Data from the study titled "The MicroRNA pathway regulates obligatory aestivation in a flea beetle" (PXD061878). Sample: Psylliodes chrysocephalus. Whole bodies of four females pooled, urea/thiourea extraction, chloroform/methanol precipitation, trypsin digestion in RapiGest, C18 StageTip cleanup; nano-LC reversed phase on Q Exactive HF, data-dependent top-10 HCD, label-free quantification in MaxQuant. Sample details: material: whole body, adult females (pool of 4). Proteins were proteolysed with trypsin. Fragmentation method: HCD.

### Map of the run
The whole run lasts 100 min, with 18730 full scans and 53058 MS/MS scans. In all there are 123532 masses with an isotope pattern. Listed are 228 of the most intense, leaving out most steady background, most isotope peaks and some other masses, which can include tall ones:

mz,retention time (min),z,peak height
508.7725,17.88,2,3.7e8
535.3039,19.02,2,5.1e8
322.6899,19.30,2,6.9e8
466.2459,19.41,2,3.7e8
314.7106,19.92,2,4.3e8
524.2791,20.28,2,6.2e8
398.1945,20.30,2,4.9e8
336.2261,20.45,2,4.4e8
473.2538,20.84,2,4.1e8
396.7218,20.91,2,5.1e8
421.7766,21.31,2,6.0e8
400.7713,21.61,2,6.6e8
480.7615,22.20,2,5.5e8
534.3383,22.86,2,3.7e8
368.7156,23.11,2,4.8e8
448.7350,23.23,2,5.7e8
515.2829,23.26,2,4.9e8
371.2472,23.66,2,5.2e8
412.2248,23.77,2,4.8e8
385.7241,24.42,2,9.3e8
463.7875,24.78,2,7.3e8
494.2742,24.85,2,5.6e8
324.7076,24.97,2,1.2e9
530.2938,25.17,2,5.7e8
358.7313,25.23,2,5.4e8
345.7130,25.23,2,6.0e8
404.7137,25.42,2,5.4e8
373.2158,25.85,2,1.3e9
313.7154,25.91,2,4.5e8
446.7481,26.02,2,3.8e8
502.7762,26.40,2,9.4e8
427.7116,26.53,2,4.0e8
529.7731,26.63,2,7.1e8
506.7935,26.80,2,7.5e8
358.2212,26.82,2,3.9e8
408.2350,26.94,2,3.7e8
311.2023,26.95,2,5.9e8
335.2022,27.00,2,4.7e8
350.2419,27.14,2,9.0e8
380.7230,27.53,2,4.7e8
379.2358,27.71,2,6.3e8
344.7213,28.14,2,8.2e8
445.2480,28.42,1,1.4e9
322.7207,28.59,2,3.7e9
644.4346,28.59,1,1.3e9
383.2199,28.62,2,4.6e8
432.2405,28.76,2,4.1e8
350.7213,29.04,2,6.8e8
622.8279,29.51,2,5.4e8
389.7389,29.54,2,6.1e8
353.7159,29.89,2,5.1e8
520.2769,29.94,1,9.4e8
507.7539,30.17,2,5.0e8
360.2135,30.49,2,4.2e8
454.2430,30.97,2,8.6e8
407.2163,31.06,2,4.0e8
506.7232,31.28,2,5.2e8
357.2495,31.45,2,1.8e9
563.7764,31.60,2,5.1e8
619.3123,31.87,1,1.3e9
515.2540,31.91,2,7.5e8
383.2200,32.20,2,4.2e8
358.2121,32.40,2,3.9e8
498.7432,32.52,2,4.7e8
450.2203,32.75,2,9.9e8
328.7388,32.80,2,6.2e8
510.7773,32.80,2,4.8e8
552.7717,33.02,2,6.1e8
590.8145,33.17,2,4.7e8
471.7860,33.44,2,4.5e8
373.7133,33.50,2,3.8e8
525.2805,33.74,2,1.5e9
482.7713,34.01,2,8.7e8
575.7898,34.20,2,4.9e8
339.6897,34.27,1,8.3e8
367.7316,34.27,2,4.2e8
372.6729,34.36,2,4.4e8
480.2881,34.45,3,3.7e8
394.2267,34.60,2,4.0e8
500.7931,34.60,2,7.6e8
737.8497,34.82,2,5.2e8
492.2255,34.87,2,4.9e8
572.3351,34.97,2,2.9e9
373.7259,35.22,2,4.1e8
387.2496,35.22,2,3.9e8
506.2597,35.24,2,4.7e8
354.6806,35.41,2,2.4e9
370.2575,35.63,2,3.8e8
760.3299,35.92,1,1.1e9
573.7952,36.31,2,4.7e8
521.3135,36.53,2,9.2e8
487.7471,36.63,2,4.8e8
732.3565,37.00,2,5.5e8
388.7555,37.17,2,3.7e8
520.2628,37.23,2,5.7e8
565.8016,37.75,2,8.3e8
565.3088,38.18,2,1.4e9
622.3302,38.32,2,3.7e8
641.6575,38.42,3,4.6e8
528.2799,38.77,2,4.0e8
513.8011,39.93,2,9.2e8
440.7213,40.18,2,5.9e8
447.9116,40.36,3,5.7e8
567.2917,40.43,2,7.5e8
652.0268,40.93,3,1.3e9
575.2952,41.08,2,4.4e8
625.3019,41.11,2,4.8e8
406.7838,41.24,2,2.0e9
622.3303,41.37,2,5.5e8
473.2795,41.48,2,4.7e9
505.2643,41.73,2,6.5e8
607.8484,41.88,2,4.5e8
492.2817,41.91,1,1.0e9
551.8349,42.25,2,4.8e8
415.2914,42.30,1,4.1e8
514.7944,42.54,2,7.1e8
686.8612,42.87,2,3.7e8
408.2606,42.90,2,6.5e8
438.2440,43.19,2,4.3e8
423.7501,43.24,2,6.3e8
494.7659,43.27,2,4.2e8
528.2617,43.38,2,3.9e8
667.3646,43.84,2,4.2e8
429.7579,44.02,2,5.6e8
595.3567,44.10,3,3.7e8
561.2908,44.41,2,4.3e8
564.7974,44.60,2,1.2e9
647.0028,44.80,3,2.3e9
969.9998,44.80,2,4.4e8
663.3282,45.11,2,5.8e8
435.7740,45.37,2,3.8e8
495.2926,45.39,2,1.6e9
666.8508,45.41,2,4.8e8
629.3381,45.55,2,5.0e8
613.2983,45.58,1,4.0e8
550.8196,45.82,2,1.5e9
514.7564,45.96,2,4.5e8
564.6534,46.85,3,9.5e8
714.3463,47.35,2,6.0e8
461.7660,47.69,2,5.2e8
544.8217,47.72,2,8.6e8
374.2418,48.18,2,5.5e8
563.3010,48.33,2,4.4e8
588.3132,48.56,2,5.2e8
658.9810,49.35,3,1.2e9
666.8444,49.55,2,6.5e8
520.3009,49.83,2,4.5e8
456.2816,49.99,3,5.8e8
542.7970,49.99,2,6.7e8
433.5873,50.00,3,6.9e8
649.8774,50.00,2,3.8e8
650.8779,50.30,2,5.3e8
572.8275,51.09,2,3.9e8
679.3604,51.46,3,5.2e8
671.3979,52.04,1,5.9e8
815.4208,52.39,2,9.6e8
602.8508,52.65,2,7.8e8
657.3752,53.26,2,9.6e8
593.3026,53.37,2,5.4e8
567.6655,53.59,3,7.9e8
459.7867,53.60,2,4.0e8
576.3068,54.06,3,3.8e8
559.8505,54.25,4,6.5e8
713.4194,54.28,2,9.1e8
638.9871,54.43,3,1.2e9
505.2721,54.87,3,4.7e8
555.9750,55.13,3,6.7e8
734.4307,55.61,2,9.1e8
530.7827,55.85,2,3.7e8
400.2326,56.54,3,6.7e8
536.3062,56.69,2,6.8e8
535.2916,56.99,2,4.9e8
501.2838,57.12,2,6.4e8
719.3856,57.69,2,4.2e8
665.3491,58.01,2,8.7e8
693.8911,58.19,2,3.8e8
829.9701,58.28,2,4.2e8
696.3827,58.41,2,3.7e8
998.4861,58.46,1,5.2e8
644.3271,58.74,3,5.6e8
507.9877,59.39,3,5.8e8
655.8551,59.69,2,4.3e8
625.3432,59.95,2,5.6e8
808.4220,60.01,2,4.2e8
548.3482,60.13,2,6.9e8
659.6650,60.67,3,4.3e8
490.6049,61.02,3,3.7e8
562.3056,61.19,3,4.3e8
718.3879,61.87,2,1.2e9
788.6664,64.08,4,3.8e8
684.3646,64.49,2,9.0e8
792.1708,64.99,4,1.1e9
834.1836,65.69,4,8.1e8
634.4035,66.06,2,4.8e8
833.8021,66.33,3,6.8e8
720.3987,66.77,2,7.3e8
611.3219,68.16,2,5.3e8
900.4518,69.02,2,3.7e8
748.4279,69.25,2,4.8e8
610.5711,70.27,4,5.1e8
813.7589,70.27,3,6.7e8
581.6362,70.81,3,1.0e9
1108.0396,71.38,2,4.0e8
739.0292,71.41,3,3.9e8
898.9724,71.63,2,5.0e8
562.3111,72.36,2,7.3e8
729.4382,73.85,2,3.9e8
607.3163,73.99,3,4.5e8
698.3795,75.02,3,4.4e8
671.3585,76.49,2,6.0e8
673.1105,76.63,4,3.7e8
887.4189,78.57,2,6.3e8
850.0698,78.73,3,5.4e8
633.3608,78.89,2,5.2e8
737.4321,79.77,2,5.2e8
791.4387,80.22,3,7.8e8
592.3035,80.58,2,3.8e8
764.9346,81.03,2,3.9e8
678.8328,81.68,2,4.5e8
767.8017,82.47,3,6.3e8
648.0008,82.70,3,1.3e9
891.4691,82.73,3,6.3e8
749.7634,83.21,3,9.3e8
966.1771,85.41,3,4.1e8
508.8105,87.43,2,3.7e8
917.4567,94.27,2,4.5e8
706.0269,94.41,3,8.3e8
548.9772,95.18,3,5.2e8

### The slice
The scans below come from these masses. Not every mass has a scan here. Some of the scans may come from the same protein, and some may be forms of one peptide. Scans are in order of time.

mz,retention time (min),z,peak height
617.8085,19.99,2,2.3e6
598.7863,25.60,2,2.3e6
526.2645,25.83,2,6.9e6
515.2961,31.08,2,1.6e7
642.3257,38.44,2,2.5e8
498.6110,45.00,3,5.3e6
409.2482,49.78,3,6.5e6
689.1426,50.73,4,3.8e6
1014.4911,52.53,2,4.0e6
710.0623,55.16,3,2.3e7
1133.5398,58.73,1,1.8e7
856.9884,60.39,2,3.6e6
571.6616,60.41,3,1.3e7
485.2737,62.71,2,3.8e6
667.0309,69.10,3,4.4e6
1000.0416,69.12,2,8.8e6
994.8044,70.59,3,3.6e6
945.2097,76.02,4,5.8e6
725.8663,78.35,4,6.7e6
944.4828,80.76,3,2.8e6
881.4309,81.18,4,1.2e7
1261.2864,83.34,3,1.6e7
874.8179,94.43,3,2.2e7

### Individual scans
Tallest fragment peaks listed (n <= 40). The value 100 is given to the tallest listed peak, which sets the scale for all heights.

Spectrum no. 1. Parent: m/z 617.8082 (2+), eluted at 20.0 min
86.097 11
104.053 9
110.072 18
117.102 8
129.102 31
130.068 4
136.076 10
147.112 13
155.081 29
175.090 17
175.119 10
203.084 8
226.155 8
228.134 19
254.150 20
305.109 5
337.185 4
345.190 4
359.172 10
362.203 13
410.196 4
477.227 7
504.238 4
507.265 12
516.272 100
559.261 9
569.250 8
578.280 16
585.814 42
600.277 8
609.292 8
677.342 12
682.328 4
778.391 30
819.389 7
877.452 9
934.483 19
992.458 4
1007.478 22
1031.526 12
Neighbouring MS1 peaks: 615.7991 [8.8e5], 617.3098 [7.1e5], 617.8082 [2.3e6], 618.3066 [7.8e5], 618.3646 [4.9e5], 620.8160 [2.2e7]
Peptide: VQTSHLFSC(cam)R
Posterior probability: 0.90
Not ruled out: none close
Source protein: Lethal giant larvae homologue 2 domain-containing protein (PSYICH_LOCUS2195, A0A9P0CJZ5)
Assignments:
86.097 11 imm(L/I)
104.053 9 ?
110.072 18 imm(H)
117.102 8 ?
129.102 31 ?
130.068 4 ?
136.076 10 ?
147.112 13 ?
155.081 29 ?
175.090 17 ?
175.119 10 y1
203.084 8 ?
226.155 8 ?
228.134 19 b2
254.150 20 ?
305.109 5 ?
337.185 4 ?
345.190 4 ?
359.172 10 ?
362.203 13 ?
410.196 4 y6 2+
477.227 7 ?
504.238 4 y8 2+
507.265 12 ?
516.272 100 ?
559.261 9 y9-H2O 2+
569.250 8 y4
578.280 16 ?
585.814 42 ?
600.277 8 ?
609.292 8 p-NH3 2+
677.342 12 ?
682.328 4 y5
778.391 30 ?
819.389 7 y6
877.452 9 ?
934.483 19 ?
992.458 4 ?
1007.478 22 y8
1031.526 12 ?

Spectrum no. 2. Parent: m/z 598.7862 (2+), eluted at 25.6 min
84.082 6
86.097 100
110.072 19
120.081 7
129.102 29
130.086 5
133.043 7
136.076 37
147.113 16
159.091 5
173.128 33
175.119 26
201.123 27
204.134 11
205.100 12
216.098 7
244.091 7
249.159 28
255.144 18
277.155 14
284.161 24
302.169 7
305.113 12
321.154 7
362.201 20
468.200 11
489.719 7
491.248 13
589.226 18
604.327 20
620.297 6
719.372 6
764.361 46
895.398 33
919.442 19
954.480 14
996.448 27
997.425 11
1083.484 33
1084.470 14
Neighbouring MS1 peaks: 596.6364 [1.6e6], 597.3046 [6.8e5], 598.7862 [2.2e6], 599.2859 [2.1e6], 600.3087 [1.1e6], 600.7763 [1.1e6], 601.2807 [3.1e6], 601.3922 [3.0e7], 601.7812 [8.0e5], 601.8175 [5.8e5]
Peptide: ISTMC(cam)LESAGK
Posterior probability: 0.99
Not ruled out: none close
Source protein: Lethal giant larvae homologue 2 domain-containing protein (PSYICH_LOCUS2195, A0A9P0CJZ5)
Assignments:
84.082 6 imm(K-NH3)
86.097 100 imm(L/I)
110.072 19 ?
120.081 7 ?
129.102 29 y1-H2O
130.086 5 y1-NH3
133.043 7 imm(C(cam))
136.076 37 ?
147.113 16 y1
159.091 5 ?
173.128 33 a2
175.119 26 ?
201.123 27 b2
204.134 11 y2
205.100 12 ?
216.098 7 int. SAG
244.091 7 ?
249.159 28 ?
255.144 18 ?
277.155 14 ?
284.161 24 b3-H2O
302.169 7 b3
305.113 12 ?
321.154 7 ?
362.201 20 y4
468.200 11 ?
489.719 7 y9-H2O 2+
491.248 13 y5
589.226 18 ?
604.327 20 y6
620.297 6 ?
719.372 6 ?
764.361 46 y7
895.398 33 y8
919.442 19 ?
954.480 14 ?
996.448 27 y9
997.425 11 ?
1083.484 33 y10
1084.470 14 ?

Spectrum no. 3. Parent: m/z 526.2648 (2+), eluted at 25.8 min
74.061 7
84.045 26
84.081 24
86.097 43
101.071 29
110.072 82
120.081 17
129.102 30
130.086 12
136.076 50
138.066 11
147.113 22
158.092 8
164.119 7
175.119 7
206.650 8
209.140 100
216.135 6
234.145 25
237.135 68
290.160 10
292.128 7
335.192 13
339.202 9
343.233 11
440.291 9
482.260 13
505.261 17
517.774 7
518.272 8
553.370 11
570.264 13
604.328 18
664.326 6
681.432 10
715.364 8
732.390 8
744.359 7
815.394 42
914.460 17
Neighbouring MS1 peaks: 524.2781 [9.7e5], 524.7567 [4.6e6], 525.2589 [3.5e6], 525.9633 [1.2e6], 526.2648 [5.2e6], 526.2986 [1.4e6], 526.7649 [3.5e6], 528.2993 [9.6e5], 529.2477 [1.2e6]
Peptide: HVAFDFTSK
Posterior probability: 0.99
Not ruled out: none close
Source protein: Lethal giant larvae homologue 2 domain-containing protein (PSYICH_LOCUS2195, A0A9P0CJZ5)
Assignments:
74.061 7 imm(T)
84.045 26 ?
84.081 24 imm(K-NH3)
86.097 43 ?
101.071 29 ?
110.072 82 imm(H)
120.081 17 imm(F)
129.102 30 y1-H2O
130.086 12 y1-NH3
136.076 50 ?
138.066 11 ?
147.113 22 y1
158.092 8 ?
164.119 7 ?
175.119 7 ?
206.650 8 ?
209.140 100 a2
216.135 6 y2-H2O
234.145 25 y2
237.135 68 b2
290.160 10 b3-H2O
292.128 7 ?
335.192 13 y3
339.202 9 ?
343.233 11 ?
440.291 9 ?
482.260 13 y4
505.261 17 ?
517.774 7 ?
518.272 8 ?
553.370 11 ?
570.264 13 b5
604.328 18 ?
664.326 6 ?
681.432 10 ?
715.364 8 ?
732.390 8 ?
744.359 7 y6
815.394 42 y7
914.460 17 y8
Probably mixed in: KLTPLQYQVTQEK, charge 3, m/z 525.96; its peaks: 343.233 is b3 | 505.261 is y4 | 553.370 is b5 | 604.328 is y5 | 681.432 is b6 | 732.390 is y6

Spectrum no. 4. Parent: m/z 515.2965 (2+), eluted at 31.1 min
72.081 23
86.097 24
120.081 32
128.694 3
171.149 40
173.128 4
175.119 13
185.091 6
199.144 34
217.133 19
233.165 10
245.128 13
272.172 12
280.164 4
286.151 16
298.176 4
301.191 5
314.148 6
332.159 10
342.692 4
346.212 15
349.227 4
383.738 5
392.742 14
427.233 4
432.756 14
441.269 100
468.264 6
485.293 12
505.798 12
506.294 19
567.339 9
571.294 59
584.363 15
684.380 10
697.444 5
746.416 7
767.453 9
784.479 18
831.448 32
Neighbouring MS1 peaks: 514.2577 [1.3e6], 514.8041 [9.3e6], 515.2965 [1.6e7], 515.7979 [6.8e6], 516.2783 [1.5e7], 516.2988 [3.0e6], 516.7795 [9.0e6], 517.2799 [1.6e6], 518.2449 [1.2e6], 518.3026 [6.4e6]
Peptide: VVFLPNQGR
Posterior probability: 0.55
Not ruled out: none close
Source protein: Lethal giant larvae homologue 2 domain-containing protein (PSYICH_LOCUS2195, A0A9P0CJZ5), if the peptide is right
Assignments:
72.081 23 imm(V)
86.097 24 imm(L/I)
120.081 32 imm(F)
128.694 3 ?
171.149 40 a2
173.128 4 ?
175.119 13 y1
185.091 6 ?
199.144 34 b2
217.133 19 ?
233.165 10 ?
245.128 13 ?
272.172 12 ?
280.164 4 ?
286.151 16 y5 2+
298.176 4 ?
301.191 5 ?
314.148 6 ?
332.159 10 ?
342.692 4 y6 2+
346.212 15 b3
349.227 4 ?
383.738 5 ?
392.742 14 ?
427.233 4 ?
432.756 14 ?
441.269 100 ?
468.264 6 ?
485.293 12 ?
505.798 12 ?
506.294 19 p-H2O 2+
567.339 9 ?
571.294 59 y5
584.363 15 ?
684.380 10 y6
697.444 5 ?
746.416 7 ?
767.453 9 ?
784.479 18 ?
831.448 32 y7

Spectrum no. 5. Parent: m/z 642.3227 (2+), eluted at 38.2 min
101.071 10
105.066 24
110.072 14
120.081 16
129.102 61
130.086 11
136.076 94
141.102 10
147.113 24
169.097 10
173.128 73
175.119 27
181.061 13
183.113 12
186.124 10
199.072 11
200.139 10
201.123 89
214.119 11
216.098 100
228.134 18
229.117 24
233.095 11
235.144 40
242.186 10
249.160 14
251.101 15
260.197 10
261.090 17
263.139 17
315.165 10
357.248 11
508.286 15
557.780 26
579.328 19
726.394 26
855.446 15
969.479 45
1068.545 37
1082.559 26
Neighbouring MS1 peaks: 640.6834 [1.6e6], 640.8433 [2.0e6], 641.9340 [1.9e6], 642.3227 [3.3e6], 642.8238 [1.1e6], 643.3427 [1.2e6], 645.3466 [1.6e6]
Peptide: SQVNEFAGYIR
Posterior probability: 0.99
Not ruled out: none close
Source protein: Large ribosomal subunit protein mL49 (PSYICH_LOCUS6096, A0A9P0GBL9)
Assignments:
101.071 10 imm(Q)
105.066 24 ?
110.072 14 ?
120.081 16 imm(F)
129.102 61 ?
130.086 11 ?
136.076 94 imm(Y)
141.102 10 ?
147.113 24 ?
169.097 10 ?
173.128 73 ?
175.119 27 y1
181.061 13 ?
183.113 12 ?
186.124 10 int. VN-CO
199.072 11 b2-NH3
200.139 10 int. QV-CO
201.123 89 ?
214.119 11 int. VN
216.098 100 b2
228.134 18 int. QV
229.117 24 ?
233.095 11 ?
235.144 40 ?
242.186 10 ?
249.160 14 ?
251.101 15 ?
260.197 10 ?
261.090 17 ?
263.139 17 ?
315.165 10 b3
357.248 11 ?
508.286 15 y4
557.780 26 ?
579.328 19 y5
726.394 26 y6
855.446 15 y7
969.479 45 y8
1068.545 37 y9
1082.559 26 ?

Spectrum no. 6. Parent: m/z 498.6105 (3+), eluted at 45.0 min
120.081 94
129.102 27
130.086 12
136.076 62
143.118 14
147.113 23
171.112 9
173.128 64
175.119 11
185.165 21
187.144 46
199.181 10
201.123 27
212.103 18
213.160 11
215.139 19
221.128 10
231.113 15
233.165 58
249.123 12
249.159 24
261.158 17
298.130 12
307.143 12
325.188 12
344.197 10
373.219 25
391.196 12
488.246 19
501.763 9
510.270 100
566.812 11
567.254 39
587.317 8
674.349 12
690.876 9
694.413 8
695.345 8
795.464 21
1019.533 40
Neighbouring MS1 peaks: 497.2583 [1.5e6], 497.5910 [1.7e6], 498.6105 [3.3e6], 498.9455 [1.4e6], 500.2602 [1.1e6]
Peptide: IFTLPNLKPYC(cam)K
Posterior probability: 0.99
Not ruled out: none close
Source protein: Lethal giant larvae homologue 2 domain-containing protein (PSYICH_LOCUS2195, A0A9P0CJZ5)
Assignments:
120.081 94 imm(F)
129.102 27 y1-H2O
130.086 12 y1-NH3
136.076 62 imm(Y)
143.118 14 ?
147.113 23 y1
171.112 9 ?
173.128 64 ?
175.119 11 ?
185.165 21 ?
187.144 46 int. TL-CO
199.181 10 ?
201.123 27 ?
212.103 18 int. PN
213.160 11 ?
215.139 19 int. TL
221.128 10 int. FT-CO
231.113 15 int. FT-H2O
233.165 58 a2
249.123 12 int. FT
249.159 24 ?
261.158 17 b2
298.130 12 ?
307.143 12 y2
325.188 12 int. LPN
344.197 10 b3-H2O
373.219 25 ?
391.196 12 ?
488.246 19 ?
501.763 9 y8-NH3 2+
510.270 100 y8 2+
566.812 11 y9 2+
567.254 39 y4
587.317 8 ?
674.349 12 b11 2+
690.876 9 y11 2+
694.413 8 ?
695.345 8 y5
795.464 21 ?
1019.533 40 y8

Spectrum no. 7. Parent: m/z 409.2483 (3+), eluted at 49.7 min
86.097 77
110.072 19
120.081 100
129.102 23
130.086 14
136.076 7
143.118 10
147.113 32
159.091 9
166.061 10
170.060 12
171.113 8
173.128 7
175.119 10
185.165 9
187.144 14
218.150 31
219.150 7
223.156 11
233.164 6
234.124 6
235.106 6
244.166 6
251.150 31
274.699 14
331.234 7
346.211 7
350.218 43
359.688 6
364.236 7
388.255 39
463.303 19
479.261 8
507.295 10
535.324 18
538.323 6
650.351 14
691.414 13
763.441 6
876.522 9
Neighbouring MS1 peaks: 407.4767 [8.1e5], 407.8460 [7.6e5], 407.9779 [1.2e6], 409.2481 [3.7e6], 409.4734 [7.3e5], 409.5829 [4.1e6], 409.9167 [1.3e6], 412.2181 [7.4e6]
Peptide: VIHIIDFGLAK
Posterior probability: 0.99
Not ruled out: none close
Source protein: non-specific serine/threonine protein kinase (PSYICH_LOCUS15019, A0A9P0DEY9)
Assignments:
86.097 77 imm(L/I)
110.072 19 imm(H)
120.081 100 imm(F)
129.102 23 y1-H2O
130.086 14 y1-NH3
136.076 7 ?
143.118 10 int. GL-CO
147.113 32 y1
159.091 9 ?
166.061 10 ?
170.060 12 ?
171.113 8 int. GL
173.128 7 ?
175.119 10 ?
185.165 9 a2
187.144 14 ?
218.150 31 y2
219.150 7 ?
223.156 11 int. IH-CO
233.164 6 ?
234.124 6 ?
235.106 6 ?
244.166 6 ?
251.150 31 int. IH
274.699 14 ?
331.234 7 y3
346.211 7 b6 2+
350.218 43 b3
359.688 6 ?
364.236 7 int. IHI
388.255 39 y4
463.303 19 b4
479.261 8 int. HIID
507.295 10 y9 2+
535.324 18 y5
538.323 6 ?
650.351 14 y6
691.414 13 b6
763.441 6 y7
876.522 9 y8

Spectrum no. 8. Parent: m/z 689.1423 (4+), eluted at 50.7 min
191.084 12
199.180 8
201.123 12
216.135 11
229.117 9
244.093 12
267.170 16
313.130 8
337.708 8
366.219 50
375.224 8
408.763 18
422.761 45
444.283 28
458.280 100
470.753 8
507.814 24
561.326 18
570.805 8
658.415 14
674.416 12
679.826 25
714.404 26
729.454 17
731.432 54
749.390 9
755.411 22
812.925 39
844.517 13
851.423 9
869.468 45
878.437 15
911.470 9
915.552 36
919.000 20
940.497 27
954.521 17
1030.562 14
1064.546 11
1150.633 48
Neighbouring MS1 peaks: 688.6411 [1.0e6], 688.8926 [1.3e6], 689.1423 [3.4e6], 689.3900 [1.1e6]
Peptide: HRAPVIGIAVLDGSSKPLPEPLEVEK at M+2
Posterior probability: 0.90
Not ruled out: none close
Source protein: Lethal giant larvae homologue 2 domain-containing protein (PSYICH_LOCUS2195, A0A9P0CJZ5)
Assignments:
191.084 12 ?
199.180 8 ?
201.123 12 int. LD-CO
216.135 11 int. SK
229.117 9 int. LD
244.093 12 ?
267.170 16 ?
313.130 8 ?
337.708 8 b6 2+
366.219 50 b7 2+
375.224 8 y3
408.763 18 ?
422.761 45 b8 2+
444.283 28 ?
458.280 100 b9 2+
470.753 8 y8 2+
507.814 24 b10 2+
561.326 18 b5
570.805 8 ?
658.415 14 ?
674.416 12 b6
679.826 25 ?
714.404 26 y6
729.454 17 ?
731.432 54 b7
749.390 9 ?
755.411 22 y14 2+
812.925 39 y15 2+
844.517 13 b8
851.423 9 ?
869.468 45 y16 2+
878.437 15 ?
911.470 9 ?
915.552 36 b9
919.000 20 y17 2+
940.497 27 y8
954.521 17 y18 2+
1030.562 14 y20-H2O 2+
1064.546 11 ?
1150.633 48 y10

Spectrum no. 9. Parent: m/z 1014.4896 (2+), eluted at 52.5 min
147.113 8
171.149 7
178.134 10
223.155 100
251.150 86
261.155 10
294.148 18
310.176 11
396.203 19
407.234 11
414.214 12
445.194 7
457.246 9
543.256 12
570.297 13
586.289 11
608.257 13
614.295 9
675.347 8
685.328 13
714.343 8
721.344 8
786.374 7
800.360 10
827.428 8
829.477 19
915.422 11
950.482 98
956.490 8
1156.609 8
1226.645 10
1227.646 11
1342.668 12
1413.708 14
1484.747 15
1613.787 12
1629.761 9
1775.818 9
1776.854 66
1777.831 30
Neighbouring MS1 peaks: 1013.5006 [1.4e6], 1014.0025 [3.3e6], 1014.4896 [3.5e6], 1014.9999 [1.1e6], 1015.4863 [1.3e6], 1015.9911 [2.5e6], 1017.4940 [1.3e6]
Peptide: VVSLC(cam)DDNSLHLWEVNK
Posterior probability: 0.90
Not ruled out: none close
Source protein: Lethal giant larvae homologue 2 domain-containing protein (PSYICH_LOCUS2195, A0A9P0CJZ5)
Assignments:
147.113 8 y1
171.149 7 a2
178.134 10 ?
223.155 100 ?
251.150 86 ?
261.155 10 y2
294.148 18 ?
310.176 11 ?
396.203 19 ?
407.234 11 ?
414.214 12 ?
445.194 7 ?
457.246 9 ?
543.256 12 ?
570.297 13 ?
586.289 11 ?
608.257 13 ?
614.295 9 ?
675.347 8 y5
685.328 13 ?
714.343 8 ?
721.344 8 ?
786.374 7 ?
800.360 10 ?
827.428 8 ?
829.477 19 ?
915.422 11 y15 2+
950.482 98 ?
956.490 8 ?
1156.609 8 ?
1226.645 10 ?
1227.646 11 ?
1342.668 12 ?
1413.708 14 ?
1484.747 15 ?
1613.787 12 ?
1629.761 9 ?
1775.818 9 ?
1776.854 66 ?
1777.831 30 ?
Probably mixed in: HIYEAADASLQLQEFYK, charge 2, m/z 1013.50; its peaks: 251.150 is b2 | 310.176 is y2 | 414.214 is b3 | 457.246 is y3 | 543.256 is b4 | 586.289 is y4 | 614.295 is b5 | 685.328 is b6 | 714.343 is y5 | 800.360 is b7 | 827.428 is y6 | 1226.645 is y10

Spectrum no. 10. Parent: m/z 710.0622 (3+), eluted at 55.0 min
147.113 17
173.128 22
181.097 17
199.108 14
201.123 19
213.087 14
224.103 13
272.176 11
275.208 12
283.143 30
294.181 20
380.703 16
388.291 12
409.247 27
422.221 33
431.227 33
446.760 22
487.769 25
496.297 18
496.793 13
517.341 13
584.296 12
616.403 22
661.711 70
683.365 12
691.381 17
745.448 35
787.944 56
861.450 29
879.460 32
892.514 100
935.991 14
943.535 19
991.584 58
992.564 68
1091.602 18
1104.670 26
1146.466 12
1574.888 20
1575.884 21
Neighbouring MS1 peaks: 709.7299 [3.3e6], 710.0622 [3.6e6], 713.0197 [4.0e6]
Peptide: GSPPTIPANSTLVFEVELKK at M+1
Posterior probability: 0.99
Not ruled out: none close
Source protein: FK506-binding protein (PSYICH_LOCUS13766, A0A9P0DB17)
Assignments:
147.113 17 y1
173.128 22 ?
181.097 17 int. PT-H2O
199.108 14 int. PT
201.123 19 ?
213.087 14 ?
224.103 13 b3-H2O
272.176 11 ?
275.208 12 y2
283.143 30 int. PAN
294.181 20 ?
380.703 16 ?
388.291 12 y3
409.247 27 int. PPTI
422.221 33 ?
431.227 33 ?
446.760 22 y7 2+
487.769 25 ?
496.297 18 y8 2+
496.793 13 ?
517.341 13 y4
584.296 12 ?
616.403 22 y5
661.711 70 y18 3+
683.365 12 ?
691.381 17 ?
745.448 35 y6
787.944 56 y14 2+
861.450 29 ?
879.460 32 ?
892.514 100 y7
935.991 14 ?
943.535 19 y17 2+
991.584 58 y8
992.564 68 ?
1091.602 18 ?
1104.670 26 y9
1146.466 12 ?
1574.888 20 y14
1575.884 21 y14 iso1

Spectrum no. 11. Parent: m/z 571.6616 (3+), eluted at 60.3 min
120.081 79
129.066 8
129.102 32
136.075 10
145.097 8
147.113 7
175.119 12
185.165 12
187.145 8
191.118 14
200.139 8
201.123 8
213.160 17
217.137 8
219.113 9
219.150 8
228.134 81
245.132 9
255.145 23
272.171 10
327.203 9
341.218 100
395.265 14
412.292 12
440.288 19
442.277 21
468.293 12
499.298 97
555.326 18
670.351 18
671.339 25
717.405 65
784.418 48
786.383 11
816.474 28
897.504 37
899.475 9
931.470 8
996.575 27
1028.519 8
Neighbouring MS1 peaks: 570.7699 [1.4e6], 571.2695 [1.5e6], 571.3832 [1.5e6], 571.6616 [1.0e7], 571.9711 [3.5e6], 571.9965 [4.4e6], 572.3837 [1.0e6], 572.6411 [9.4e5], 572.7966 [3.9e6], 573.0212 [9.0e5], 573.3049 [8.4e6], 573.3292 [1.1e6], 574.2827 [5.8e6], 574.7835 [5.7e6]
Peptide: KLGDEQLLVFAGGLPR
Posterior probability: 0.99
Not ruled out: none close
Source protein: Lethal giant larvae homologue 2 domain-containing protein (PSYICH_LOCUS2195, A0A9P0CJZ5)
Assignments:
120.081 79 imm(F)
129.066 8 int. AG
129.102 32 ?
136.075 10 ?
145.097 8 ?
147.113 7 ?
175.119 12 y1
185.165 12 int. LV-CO
187.145 8 ?
191.118 14 int. FA-CO
200.139 8 ?
201.123 8 ?
213.160 17 int. LV
217.137 8 ?
219.113 9 int. FA
219.150 8 ?
228.134 81 int. GGL
245.132 9 ?
255.145 23 y2-NH3
272.171 10 y2
327.203 9 ?
341.218 100 ?
395.265 14 ?
412.292 12 ?
440.288 19 ?
442.277 21 y4
468.293 12 ?
499.298 97 y5
555.326 18 ?
670.351 18 ?
671.339 25 b6
717.405 65 y7
784.418 48 b7
786.383 11 ?
816.474 28 y8
897.504 37 b8
899.475 9 ?
931.470 8 ?
996.575 27 b9
1028.519 8 ?

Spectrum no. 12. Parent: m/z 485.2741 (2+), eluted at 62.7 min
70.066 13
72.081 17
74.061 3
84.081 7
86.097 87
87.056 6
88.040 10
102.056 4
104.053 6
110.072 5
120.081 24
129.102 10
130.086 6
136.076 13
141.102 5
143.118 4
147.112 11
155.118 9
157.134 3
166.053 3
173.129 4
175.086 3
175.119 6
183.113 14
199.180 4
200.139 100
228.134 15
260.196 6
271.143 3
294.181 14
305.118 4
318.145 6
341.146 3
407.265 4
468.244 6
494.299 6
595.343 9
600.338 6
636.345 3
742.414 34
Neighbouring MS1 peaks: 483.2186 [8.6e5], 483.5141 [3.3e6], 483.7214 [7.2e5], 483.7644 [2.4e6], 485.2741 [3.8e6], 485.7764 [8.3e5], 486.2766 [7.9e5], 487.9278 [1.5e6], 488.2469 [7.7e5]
Peptide: NIFTSLFK
Posterior probability: 0.99
Not ruled out: none close
Source protein: non-specific serine/threonine protein kinase (PSYICH_LOCUS15019, A0A9P0DEY9)
Assignments:
70.066 13 ?
72.081 17 ?
74.061 3 imm(T)
84.081 7 imm(K-NH3)
86.097 87 imm(L/I)
87.056 6 a1
88.040 10 ?
102.056 4 ?
104.053 6 ?
110.072 5 ?
120.081 24 imm(F)
129.102 10 y1-H2O
130.086 6 y1-NH3
136.076 13 ?
141.102 5 ?
143.118 4 ?
147.112 11 y1
155.118 9 ?
157.134 3 ?
166.053 3 ?
173.129 4 ?
175.086 3 ?
175.119 6 ?
183.113 14 ?
199.180 4 ?
200.139 100 a2
228.134 15 b2
260.196 6 ?
271.143 3 ?
294.181 14 y2
305.118 4 ?
318.145 6 ?
341.146 3 ?
407.265 4 y3
468.244 6 ?
494.299 6 y4
595.343 9 y5
600.338 6 ?
636.345 3 ?
742.414 34 y6

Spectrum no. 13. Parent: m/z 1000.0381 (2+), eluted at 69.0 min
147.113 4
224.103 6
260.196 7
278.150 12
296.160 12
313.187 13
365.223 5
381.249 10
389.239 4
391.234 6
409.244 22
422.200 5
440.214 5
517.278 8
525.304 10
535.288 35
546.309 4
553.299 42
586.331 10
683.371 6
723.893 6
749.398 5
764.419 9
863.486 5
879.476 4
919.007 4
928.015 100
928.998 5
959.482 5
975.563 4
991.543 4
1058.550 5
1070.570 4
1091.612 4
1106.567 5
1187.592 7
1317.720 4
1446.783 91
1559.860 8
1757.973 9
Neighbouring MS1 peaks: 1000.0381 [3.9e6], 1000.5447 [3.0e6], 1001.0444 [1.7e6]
Peptide: GSPPTIPANSTLVFEVELK
Posterior probability: 0.99
Not ruled out: none close
Source protein: FK506-binding protein (PSYICH_LOCUS13766, A0A9P0DB17)
Assignments:
147.113 4 y1
224.103 6 b3-H2O
260.196 7 y2
278.150 12 int. PPT-H2O
296.160 12 int. PPT
313.187 13 ?
365.223 5 ?
381.249 10 ?
389.239 4 y3
391.234 6 ?
409.244 22 int. PPTI
422.200 5 b5-H2O
440.214 5 b5
517.278 8 ?
525.304 10 a6
535.288 35 b6-H2O
546.309 4 ?
553.299 42 b6
586.331 10 ?
683.371 6 ?
723.893 6 y13 2+
749.398 5 ?
764.419 9 y6
863.486 5 y7
879.476 4 ?
919.007 4 y17-H2O 2+
928.015 100 y17 2+
928.998 5 ?
959.482 5 ?
975.563 4 ?
991.543 4 ?
1058.550 5 ?
1070.570 4 ?
1091.612 4 ?
1106.567 5 ?
1187.592 7 ?
1317.720 4 ?
1446.783 91 y13
1559.860 8 y14
1757.973 9 y16

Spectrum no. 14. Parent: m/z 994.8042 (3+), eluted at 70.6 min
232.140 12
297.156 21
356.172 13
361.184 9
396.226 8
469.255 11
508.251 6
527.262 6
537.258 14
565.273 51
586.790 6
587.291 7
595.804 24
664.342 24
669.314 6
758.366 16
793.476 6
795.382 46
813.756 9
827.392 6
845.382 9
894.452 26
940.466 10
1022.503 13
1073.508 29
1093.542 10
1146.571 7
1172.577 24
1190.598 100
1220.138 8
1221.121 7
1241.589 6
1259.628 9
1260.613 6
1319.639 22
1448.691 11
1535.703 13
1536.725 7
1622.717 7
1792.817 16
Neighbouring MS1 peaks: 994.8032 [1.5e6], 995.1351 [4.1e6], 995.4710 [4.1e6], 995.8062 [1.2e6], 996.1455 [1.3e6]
Peptide: AFHISMASLDVSTSSEEPAQVMVGFEGR
Posterior probability: 0.99
Not ruled out: none close
Source protein: FK506-binding protein (PSYICH_LOCUS13766, A0A9P0DB17)
Assignments:
232.140 12 y2
297.156 21 int. PAQ
356.172 13 b3
361.184 9 y3
396.226 8 int. PAQV
469.255 11 b4
508.251 6 y4
527.262 6 int. PAQVM
537.258 14 b10 2+
565.273 51 y5
586.790 6 b11 2+
587.291 7 y11-NH3 2+
595.804 24 y11 2+
664.342 24 y6
669.314 6 b6-H2O
758.366 16 b7
793.476 6 ?
795.382 46 y7
813.756 9 ?
827.392 6 b8-H2O
845.382 9 ?
894.452 26 y8
940.466 10 b9-H2O
1022.503 13 y9
1073.508 29 b10
1093.542 10 y10
1146.571 7 ?
1172.577 24 b11
1190.598 100 y11
1220.138 8 ?
1221.121 7 ?
1241.589 6 b12-H2O
1259.628 9 ?
1260.613 6 ?
1319.639 22 y12
1448.691 11 y13
1535.703 13 y14
1536.725 7 ?
1622.717 7 ?
1792.817 16 b17

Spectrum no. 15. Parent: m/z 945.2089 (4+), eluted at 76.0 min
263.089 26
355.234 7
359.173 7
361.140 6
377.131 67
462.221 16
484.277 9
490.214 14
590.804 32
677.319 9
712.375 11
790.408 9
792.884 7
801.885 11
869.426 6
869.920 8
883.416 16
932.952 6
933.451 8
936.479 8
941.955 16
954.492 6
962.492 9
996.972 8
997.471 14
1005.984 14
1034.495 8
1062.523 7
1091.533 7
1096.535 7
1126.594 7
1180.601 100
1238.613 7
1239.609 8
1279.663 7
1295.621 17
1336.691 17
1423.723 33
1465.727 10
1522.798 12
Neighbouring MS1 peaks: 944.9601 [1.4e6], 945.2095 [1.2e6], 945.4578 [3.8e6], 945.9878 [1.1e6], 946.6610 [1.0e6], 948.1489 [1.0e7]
Peptide: MMNLPYLASLHASSVTC(cam)SQYVSGVPEELWEHLK at M+1
Posterior probability: 0.90
Not ruled out: none close
Source protein: Lethal giant larvae homologue 2 domain-containing protein (PSYICH_LOCUS2195, A0A9P0CJZ5)
Assignments:
263.089 26 b2
355.234 7 ?
359.173 7 int. MNL
361.140 6 ?
377.131 67 b3
462.221 16 a4
484.277 9 ?
490.214 14 b4
590.804 32 y9 2+
677.319 9 ?
712.375 11 y5
790.408 9 ?
792.884 7 ?
801.885 11 ?
869.426 6 ?
869.920 8 ?
883.416 16 ?
932.952 6 ?
933.451 8 ?
936.479 8 ?
941.955 16 ?
954.492 6 ?
962.492 9 ?
996.972 8 ?
997.471 14 ?
1005.984 14 ?
1034.495 8 ?
1062.523 7 ?
1091.533 7 ?
1096.535 7 y29 3+
1126.594 7 ?
1180.601 100 y9
1238.613 7 ?
1239.609 8 ?
1279.663 7 y10
1295.621 17 ?
1336.691 17 y11
1423.723 33 y12
1465.727 10 ?
1522.798 12 y13

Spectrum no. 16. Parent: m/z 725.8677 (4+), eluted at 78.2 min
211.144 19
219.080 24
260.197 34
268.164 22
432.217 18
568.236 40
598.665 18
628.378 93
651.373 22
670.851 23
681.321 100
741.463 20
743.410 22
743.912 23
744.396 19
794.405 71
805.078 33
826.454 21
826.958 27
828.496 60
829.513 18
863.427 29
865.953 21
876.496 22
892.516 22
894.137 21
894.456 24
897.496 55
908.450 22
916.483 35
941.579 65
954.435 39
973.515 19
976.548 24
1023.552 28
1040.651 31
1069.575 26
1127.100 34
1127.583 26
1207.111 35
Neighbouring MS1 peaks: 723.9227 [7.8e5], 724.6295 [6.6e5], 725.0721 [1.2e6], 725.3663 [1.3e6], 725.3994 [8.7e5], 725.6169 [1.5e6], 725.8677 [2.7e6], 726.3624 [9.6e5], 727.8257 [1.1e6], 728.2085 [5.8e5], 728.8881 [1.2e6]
Peptide: HSEVDLLC(cam)LTNMGDC(cam)LVLSIPDLKR at M+2
Posterior probability: 0.95
Not ruled out: none close
Source protein: Lethal giant larvae homologue 2 domain-containing protein (PSYICH_LOCUS2195, A0A9P0CJZ5)
Assignments:
211.144 19 int. IP
219.080 24 ?
260.197 34 ?
268.164 22 ?
432.217 18 ?
568.236 40 b5
598.665 18 ?
628.378 93 y5
651.373 22 ?
670.851 23 ?
681.321 100 b6
741.463 20 y6
743.410 22 y13 2+
743.912 23 y13 2+ iso1
744.396 19 ?
794.405 71 b7
805.078 33 ?
826.454 21 ?
826.958 27 ?
828.496 60 y7
829.513 18 ?
863.427 29 ?
865.953 21 y15 2+
876.496 22 ?
892.516 22 ?
894.137 21 ?
894.456 24 ?
897.496 55 ?
908.450 22 ?
916.483 35 y16 2+
941.579 65 y8
954.435 39 b8
973.515 19 ?
976.548 24 ?
1023.552 28 ?
1040.651 31 y9
1069.575 26 ?
1127.100 34 ?
1127.583 26 ?
1207.111 35 ?

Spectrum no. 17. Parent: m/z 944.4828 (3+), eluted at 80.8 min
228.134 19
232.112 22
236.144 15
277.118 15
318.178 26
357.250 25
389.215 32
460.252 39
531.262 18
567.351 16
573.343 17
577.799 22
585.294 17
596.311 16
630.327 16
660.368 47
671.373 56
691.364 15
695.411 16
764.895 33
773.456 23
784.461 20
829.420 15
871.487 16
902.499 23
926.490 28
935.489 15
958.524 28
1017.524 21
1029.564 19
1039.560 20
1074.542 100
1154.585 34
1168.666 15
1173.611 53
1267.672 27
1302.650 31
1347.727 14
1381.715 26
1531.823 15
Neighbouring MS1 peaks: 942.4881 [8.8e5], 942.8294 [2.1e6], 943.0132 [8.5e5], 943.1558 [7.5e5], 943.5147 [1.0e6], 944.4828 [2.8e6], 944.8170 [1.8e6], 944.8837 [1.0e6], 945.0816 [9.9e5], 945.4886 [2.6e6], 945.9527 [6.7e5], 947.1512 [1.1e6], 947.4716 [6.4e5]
Peptide: KPDLLQC(cam)ALDLNFEVGDELSLAANGK at M+1
Posterior probability: 0.99
Not ruled out: none close
Source protein: FK506-binding protein (PSYICH_LOCUS13766, A0A9P0DB17)
Assignments:
228.134 19 int. LN
232.112 22 ?
236.144 15 ?
277.118 15 int. FE
318.178 26 y3
357.250 25 ?
389.215 32 y4
460.252 39 y5
531.262 18 ?
567.351 16 b5
573.343 17 y6
577.799 22 b10 2+
585.294 17 ?
596.311 16 ?
630.327 16 ?
660.368 47 y7
671.373 56 ?
691.364 15 b12 2+
695.411 16 b6
764.895 33 b13 2+
773.456 23 y8
784.461 20 ?
829.420 15 b14 2+
871.487 16 ?
902.499 23 y9
926.490 28 ?
935.489 15 ?
958.524 28 ?
1017.524 21 y10
1029.564 19 ?
1039.560 20 b9
1074.542 100 y11
1154.585 34 b10
1168.666 15 ?
1173.611 53 y12
1267.672 27 b11
1302.650 31 y13
1347.727 14 ?
1381.715 26 b12
1531.823 15 ?

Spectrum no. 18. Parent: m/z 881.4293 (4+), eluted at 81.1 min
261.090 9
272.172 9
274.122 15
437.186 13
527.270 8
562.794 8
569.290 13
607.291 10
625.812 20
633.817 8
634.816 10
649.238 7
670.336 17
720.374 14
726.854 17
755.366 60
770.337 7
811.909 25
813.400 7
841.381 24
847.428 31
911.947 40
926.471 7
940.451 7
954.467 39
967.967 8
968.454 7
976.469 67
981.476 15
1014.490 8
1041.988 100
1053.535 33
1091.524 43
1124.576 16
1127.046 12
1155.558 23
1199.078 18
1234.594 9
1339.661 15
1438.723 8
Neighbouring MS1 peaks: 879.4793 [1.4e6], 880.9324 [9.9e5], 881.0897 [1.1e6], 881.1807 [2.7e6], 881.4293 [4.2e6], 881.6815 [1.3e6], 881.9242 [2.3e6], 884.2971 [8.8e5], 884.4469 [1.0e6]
Peptide: no confident match

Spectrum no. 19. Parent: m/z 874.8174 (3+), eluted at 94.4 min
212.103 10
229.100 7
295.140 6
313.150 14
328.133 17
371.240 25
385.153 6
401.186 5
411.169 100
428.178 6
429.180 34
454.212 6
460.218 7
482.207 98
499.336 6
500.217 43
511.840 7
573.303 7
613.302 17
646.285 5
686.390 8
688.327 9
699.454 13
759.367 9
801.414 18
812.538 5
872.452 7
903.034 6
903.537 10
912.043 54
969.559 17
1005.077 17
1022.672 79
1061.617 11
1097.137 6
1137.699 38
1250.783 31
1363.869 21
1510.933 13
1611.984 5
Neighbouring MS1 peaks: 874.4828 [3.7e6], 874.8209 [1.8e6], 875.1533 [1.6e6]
Peptide: IFTLPNLKPYC(cam)KYKLTAHEGAR at M+2
Posterior probability: 0.50
Not ruled out: none close
Source protein: Lethal giant larvae homologue 2 domain-containing protein (PSYICH_LOCUS2195, A0A9P0CJZ5), if the peptide is right
Assignments:
212.103 10 ?
229.100 7 ?
295.140 6 ?
313.150 14 ?
328.133 17 ?
371.240 25 ?
385.153 6 ?
401.186 5 ?
411.169 100 ?
428.178 6 ?
429.180 34 ?
454.212 6 ?
460.218 7 ?
482.207 98 ?
499.336 6 ?
500.217 43 ?
511.840 7 ?
573.303 7 y10 2+
613.302 17 ?
646.285 5 ?
686.390 8 b6
688.327 9 ?
699.454 13 ?
759.367 9 ?
801.414 18 ?
812.538 5 ?
872.452 7 ?
903.034 6 ?
903.537 10 ?
912.043 54 ?
969.559 17 ?
1005.077 17 ?
1022.672 79 ?
1061.617 11 ?
1097.137 6 ?
1137.699 38 ?
1250.783 31 ?
1363.869 21 ?
1510.933 13 ?
1611.984 5 ?

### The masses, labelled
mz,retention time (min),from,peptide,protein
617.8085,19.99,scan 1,VQTSHLFSC(cam)R,Lethal giant larvae homologue 2 domain-containing protein (A0A9P0CJZ5)
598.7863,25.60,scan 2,ISTMC(cam)LESAGK,Lethal giant larvae homologue 2 domain-containing protein (A0A9P0CJZ5)
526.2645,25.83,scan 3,HVAFDFTSK,Lethal giant larvae homologue 2 domain-containing protein (A0A9P0CJZ5)
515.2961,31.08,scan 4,VVFLPNQGR (uncertain),"Lethal giant larvae homologue 2 domain-containing protein (A0A9P0CJZ5), if the peptide is right"
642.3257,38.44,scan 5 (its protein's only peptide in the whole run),SQVNEFAGYIR,Large ribosomal subunit protein mL49 (A0A9P0GBL9) (rests on one peptide)
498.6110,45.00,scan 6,IFTLPNLKPYC(cam)K,Lethal giant larvae homologue 2 domain-containing protein (A0A9P0CJZ5)
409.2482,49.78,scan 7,VIHIIDFGLAK,non-specific serine/threonine protein kinase (A0A9P0DEY9)
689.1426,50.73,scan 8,HRAPVIGIAVLDGSSKPLPEPLEVEK at M+2,Lethal giant larvae homologue 2 domain-containing protein (A0A9P0CJZ5)
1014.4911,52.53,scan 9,VVSLC(cam)DDNSLHLWEVNK,Lethal giant larvae homologue 2 domain-containing protein (A0A9P0CJZ5)
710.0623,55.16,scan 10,GSPPTIPANSTLVFEVELKK at M+1,FK506-binding protein (A0A9P0DB17)
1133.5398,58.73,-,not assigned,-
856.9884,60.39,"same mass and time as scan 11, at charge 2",KLGDEQLLVFAGGLPR,Lethal giant larvae homologue 2 domain-containing protein (A0A9P0CJZ5)
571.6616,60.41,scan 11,KLGDEQLLVFAGGLPR,Lethal giant larvae homologue 2 domain-containing protein (A0A9P0CJZ5)
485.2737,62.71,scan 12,NIFTSLFK,non-specific serine/threonine protein kinase (A0A9P0DEY9)
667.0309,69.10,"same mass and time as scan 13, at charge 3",GSPPTIPANSTLVFEVELK,FK506-binding protein (A0A9P0DB17)
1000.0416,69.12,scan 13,GSPPTIPANSTLVFEVELK,FK506-binding protein (A0A9P0DB17)
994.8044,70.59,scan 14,AFHISMASLDVSTSSEEPAQVMVGFEGR,FK506-binding protein (A0A9P0DB17)
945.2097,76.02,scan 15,MMNLPYLASLHASSVTC(cam)SQYVSGVPEELWEHLK at M+1,Lethal giant larvae homologue 2 domain-containing protein (A0A9P0CJZ5)
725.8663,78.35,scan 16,HSEVDLLC(cam)LTNMGDC(cam)LVLSIPDLKR at M+2,Lethal giant larvae homologue 2 domain-containing protein (A0A9P0CJZ5)
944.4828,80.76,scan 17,KPDLLQC(cam)ALDLNFEVGDELSLAANGK at M+1,FK506-binding protein (A0A9P0DB17)
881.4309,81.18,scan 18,not assigned,-
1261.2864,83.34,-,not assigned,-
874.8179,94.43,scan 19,IFTLPNLKPYC(cam)KYKLTAHEGAR at M+2 (uncertain),"Lethal giant larvae homologue 2 domain-containing protein (A0A9P0CJZ5), if the peptide is right"

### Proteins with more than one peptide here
- Scans 1, 2, 3, 6, 8, 9, 11, 15 and 16: 9 peptides of Lethal giant larvae homologue 2 domain-containing protein (PSYICH_LOCUS2195, A0A9P0CJZ5). These scans cover residues 91-107, 125-135, 278-293, 309-317, 373-405, 410-419, 782-807, 831-842 and 870-894 of its 1074 residues. Scans 4 and 19 may belong here too.
- Scans 7 and 12: 2 peptides of non-specific serine/threonine protein kinase (PSYICH_LOCUS15019, A0A9P0DEY9). These scans cover residues 172-182 and 299-306 of its 1206 residues.
- Scans 10, 13, 14 and 17: 4 peptides of FK506-binding protein (PSYICH_LOCUS13766, A0A9P0DB17). These scans cover residues 20-47, 56-81 and 369-388 of its 390 residues.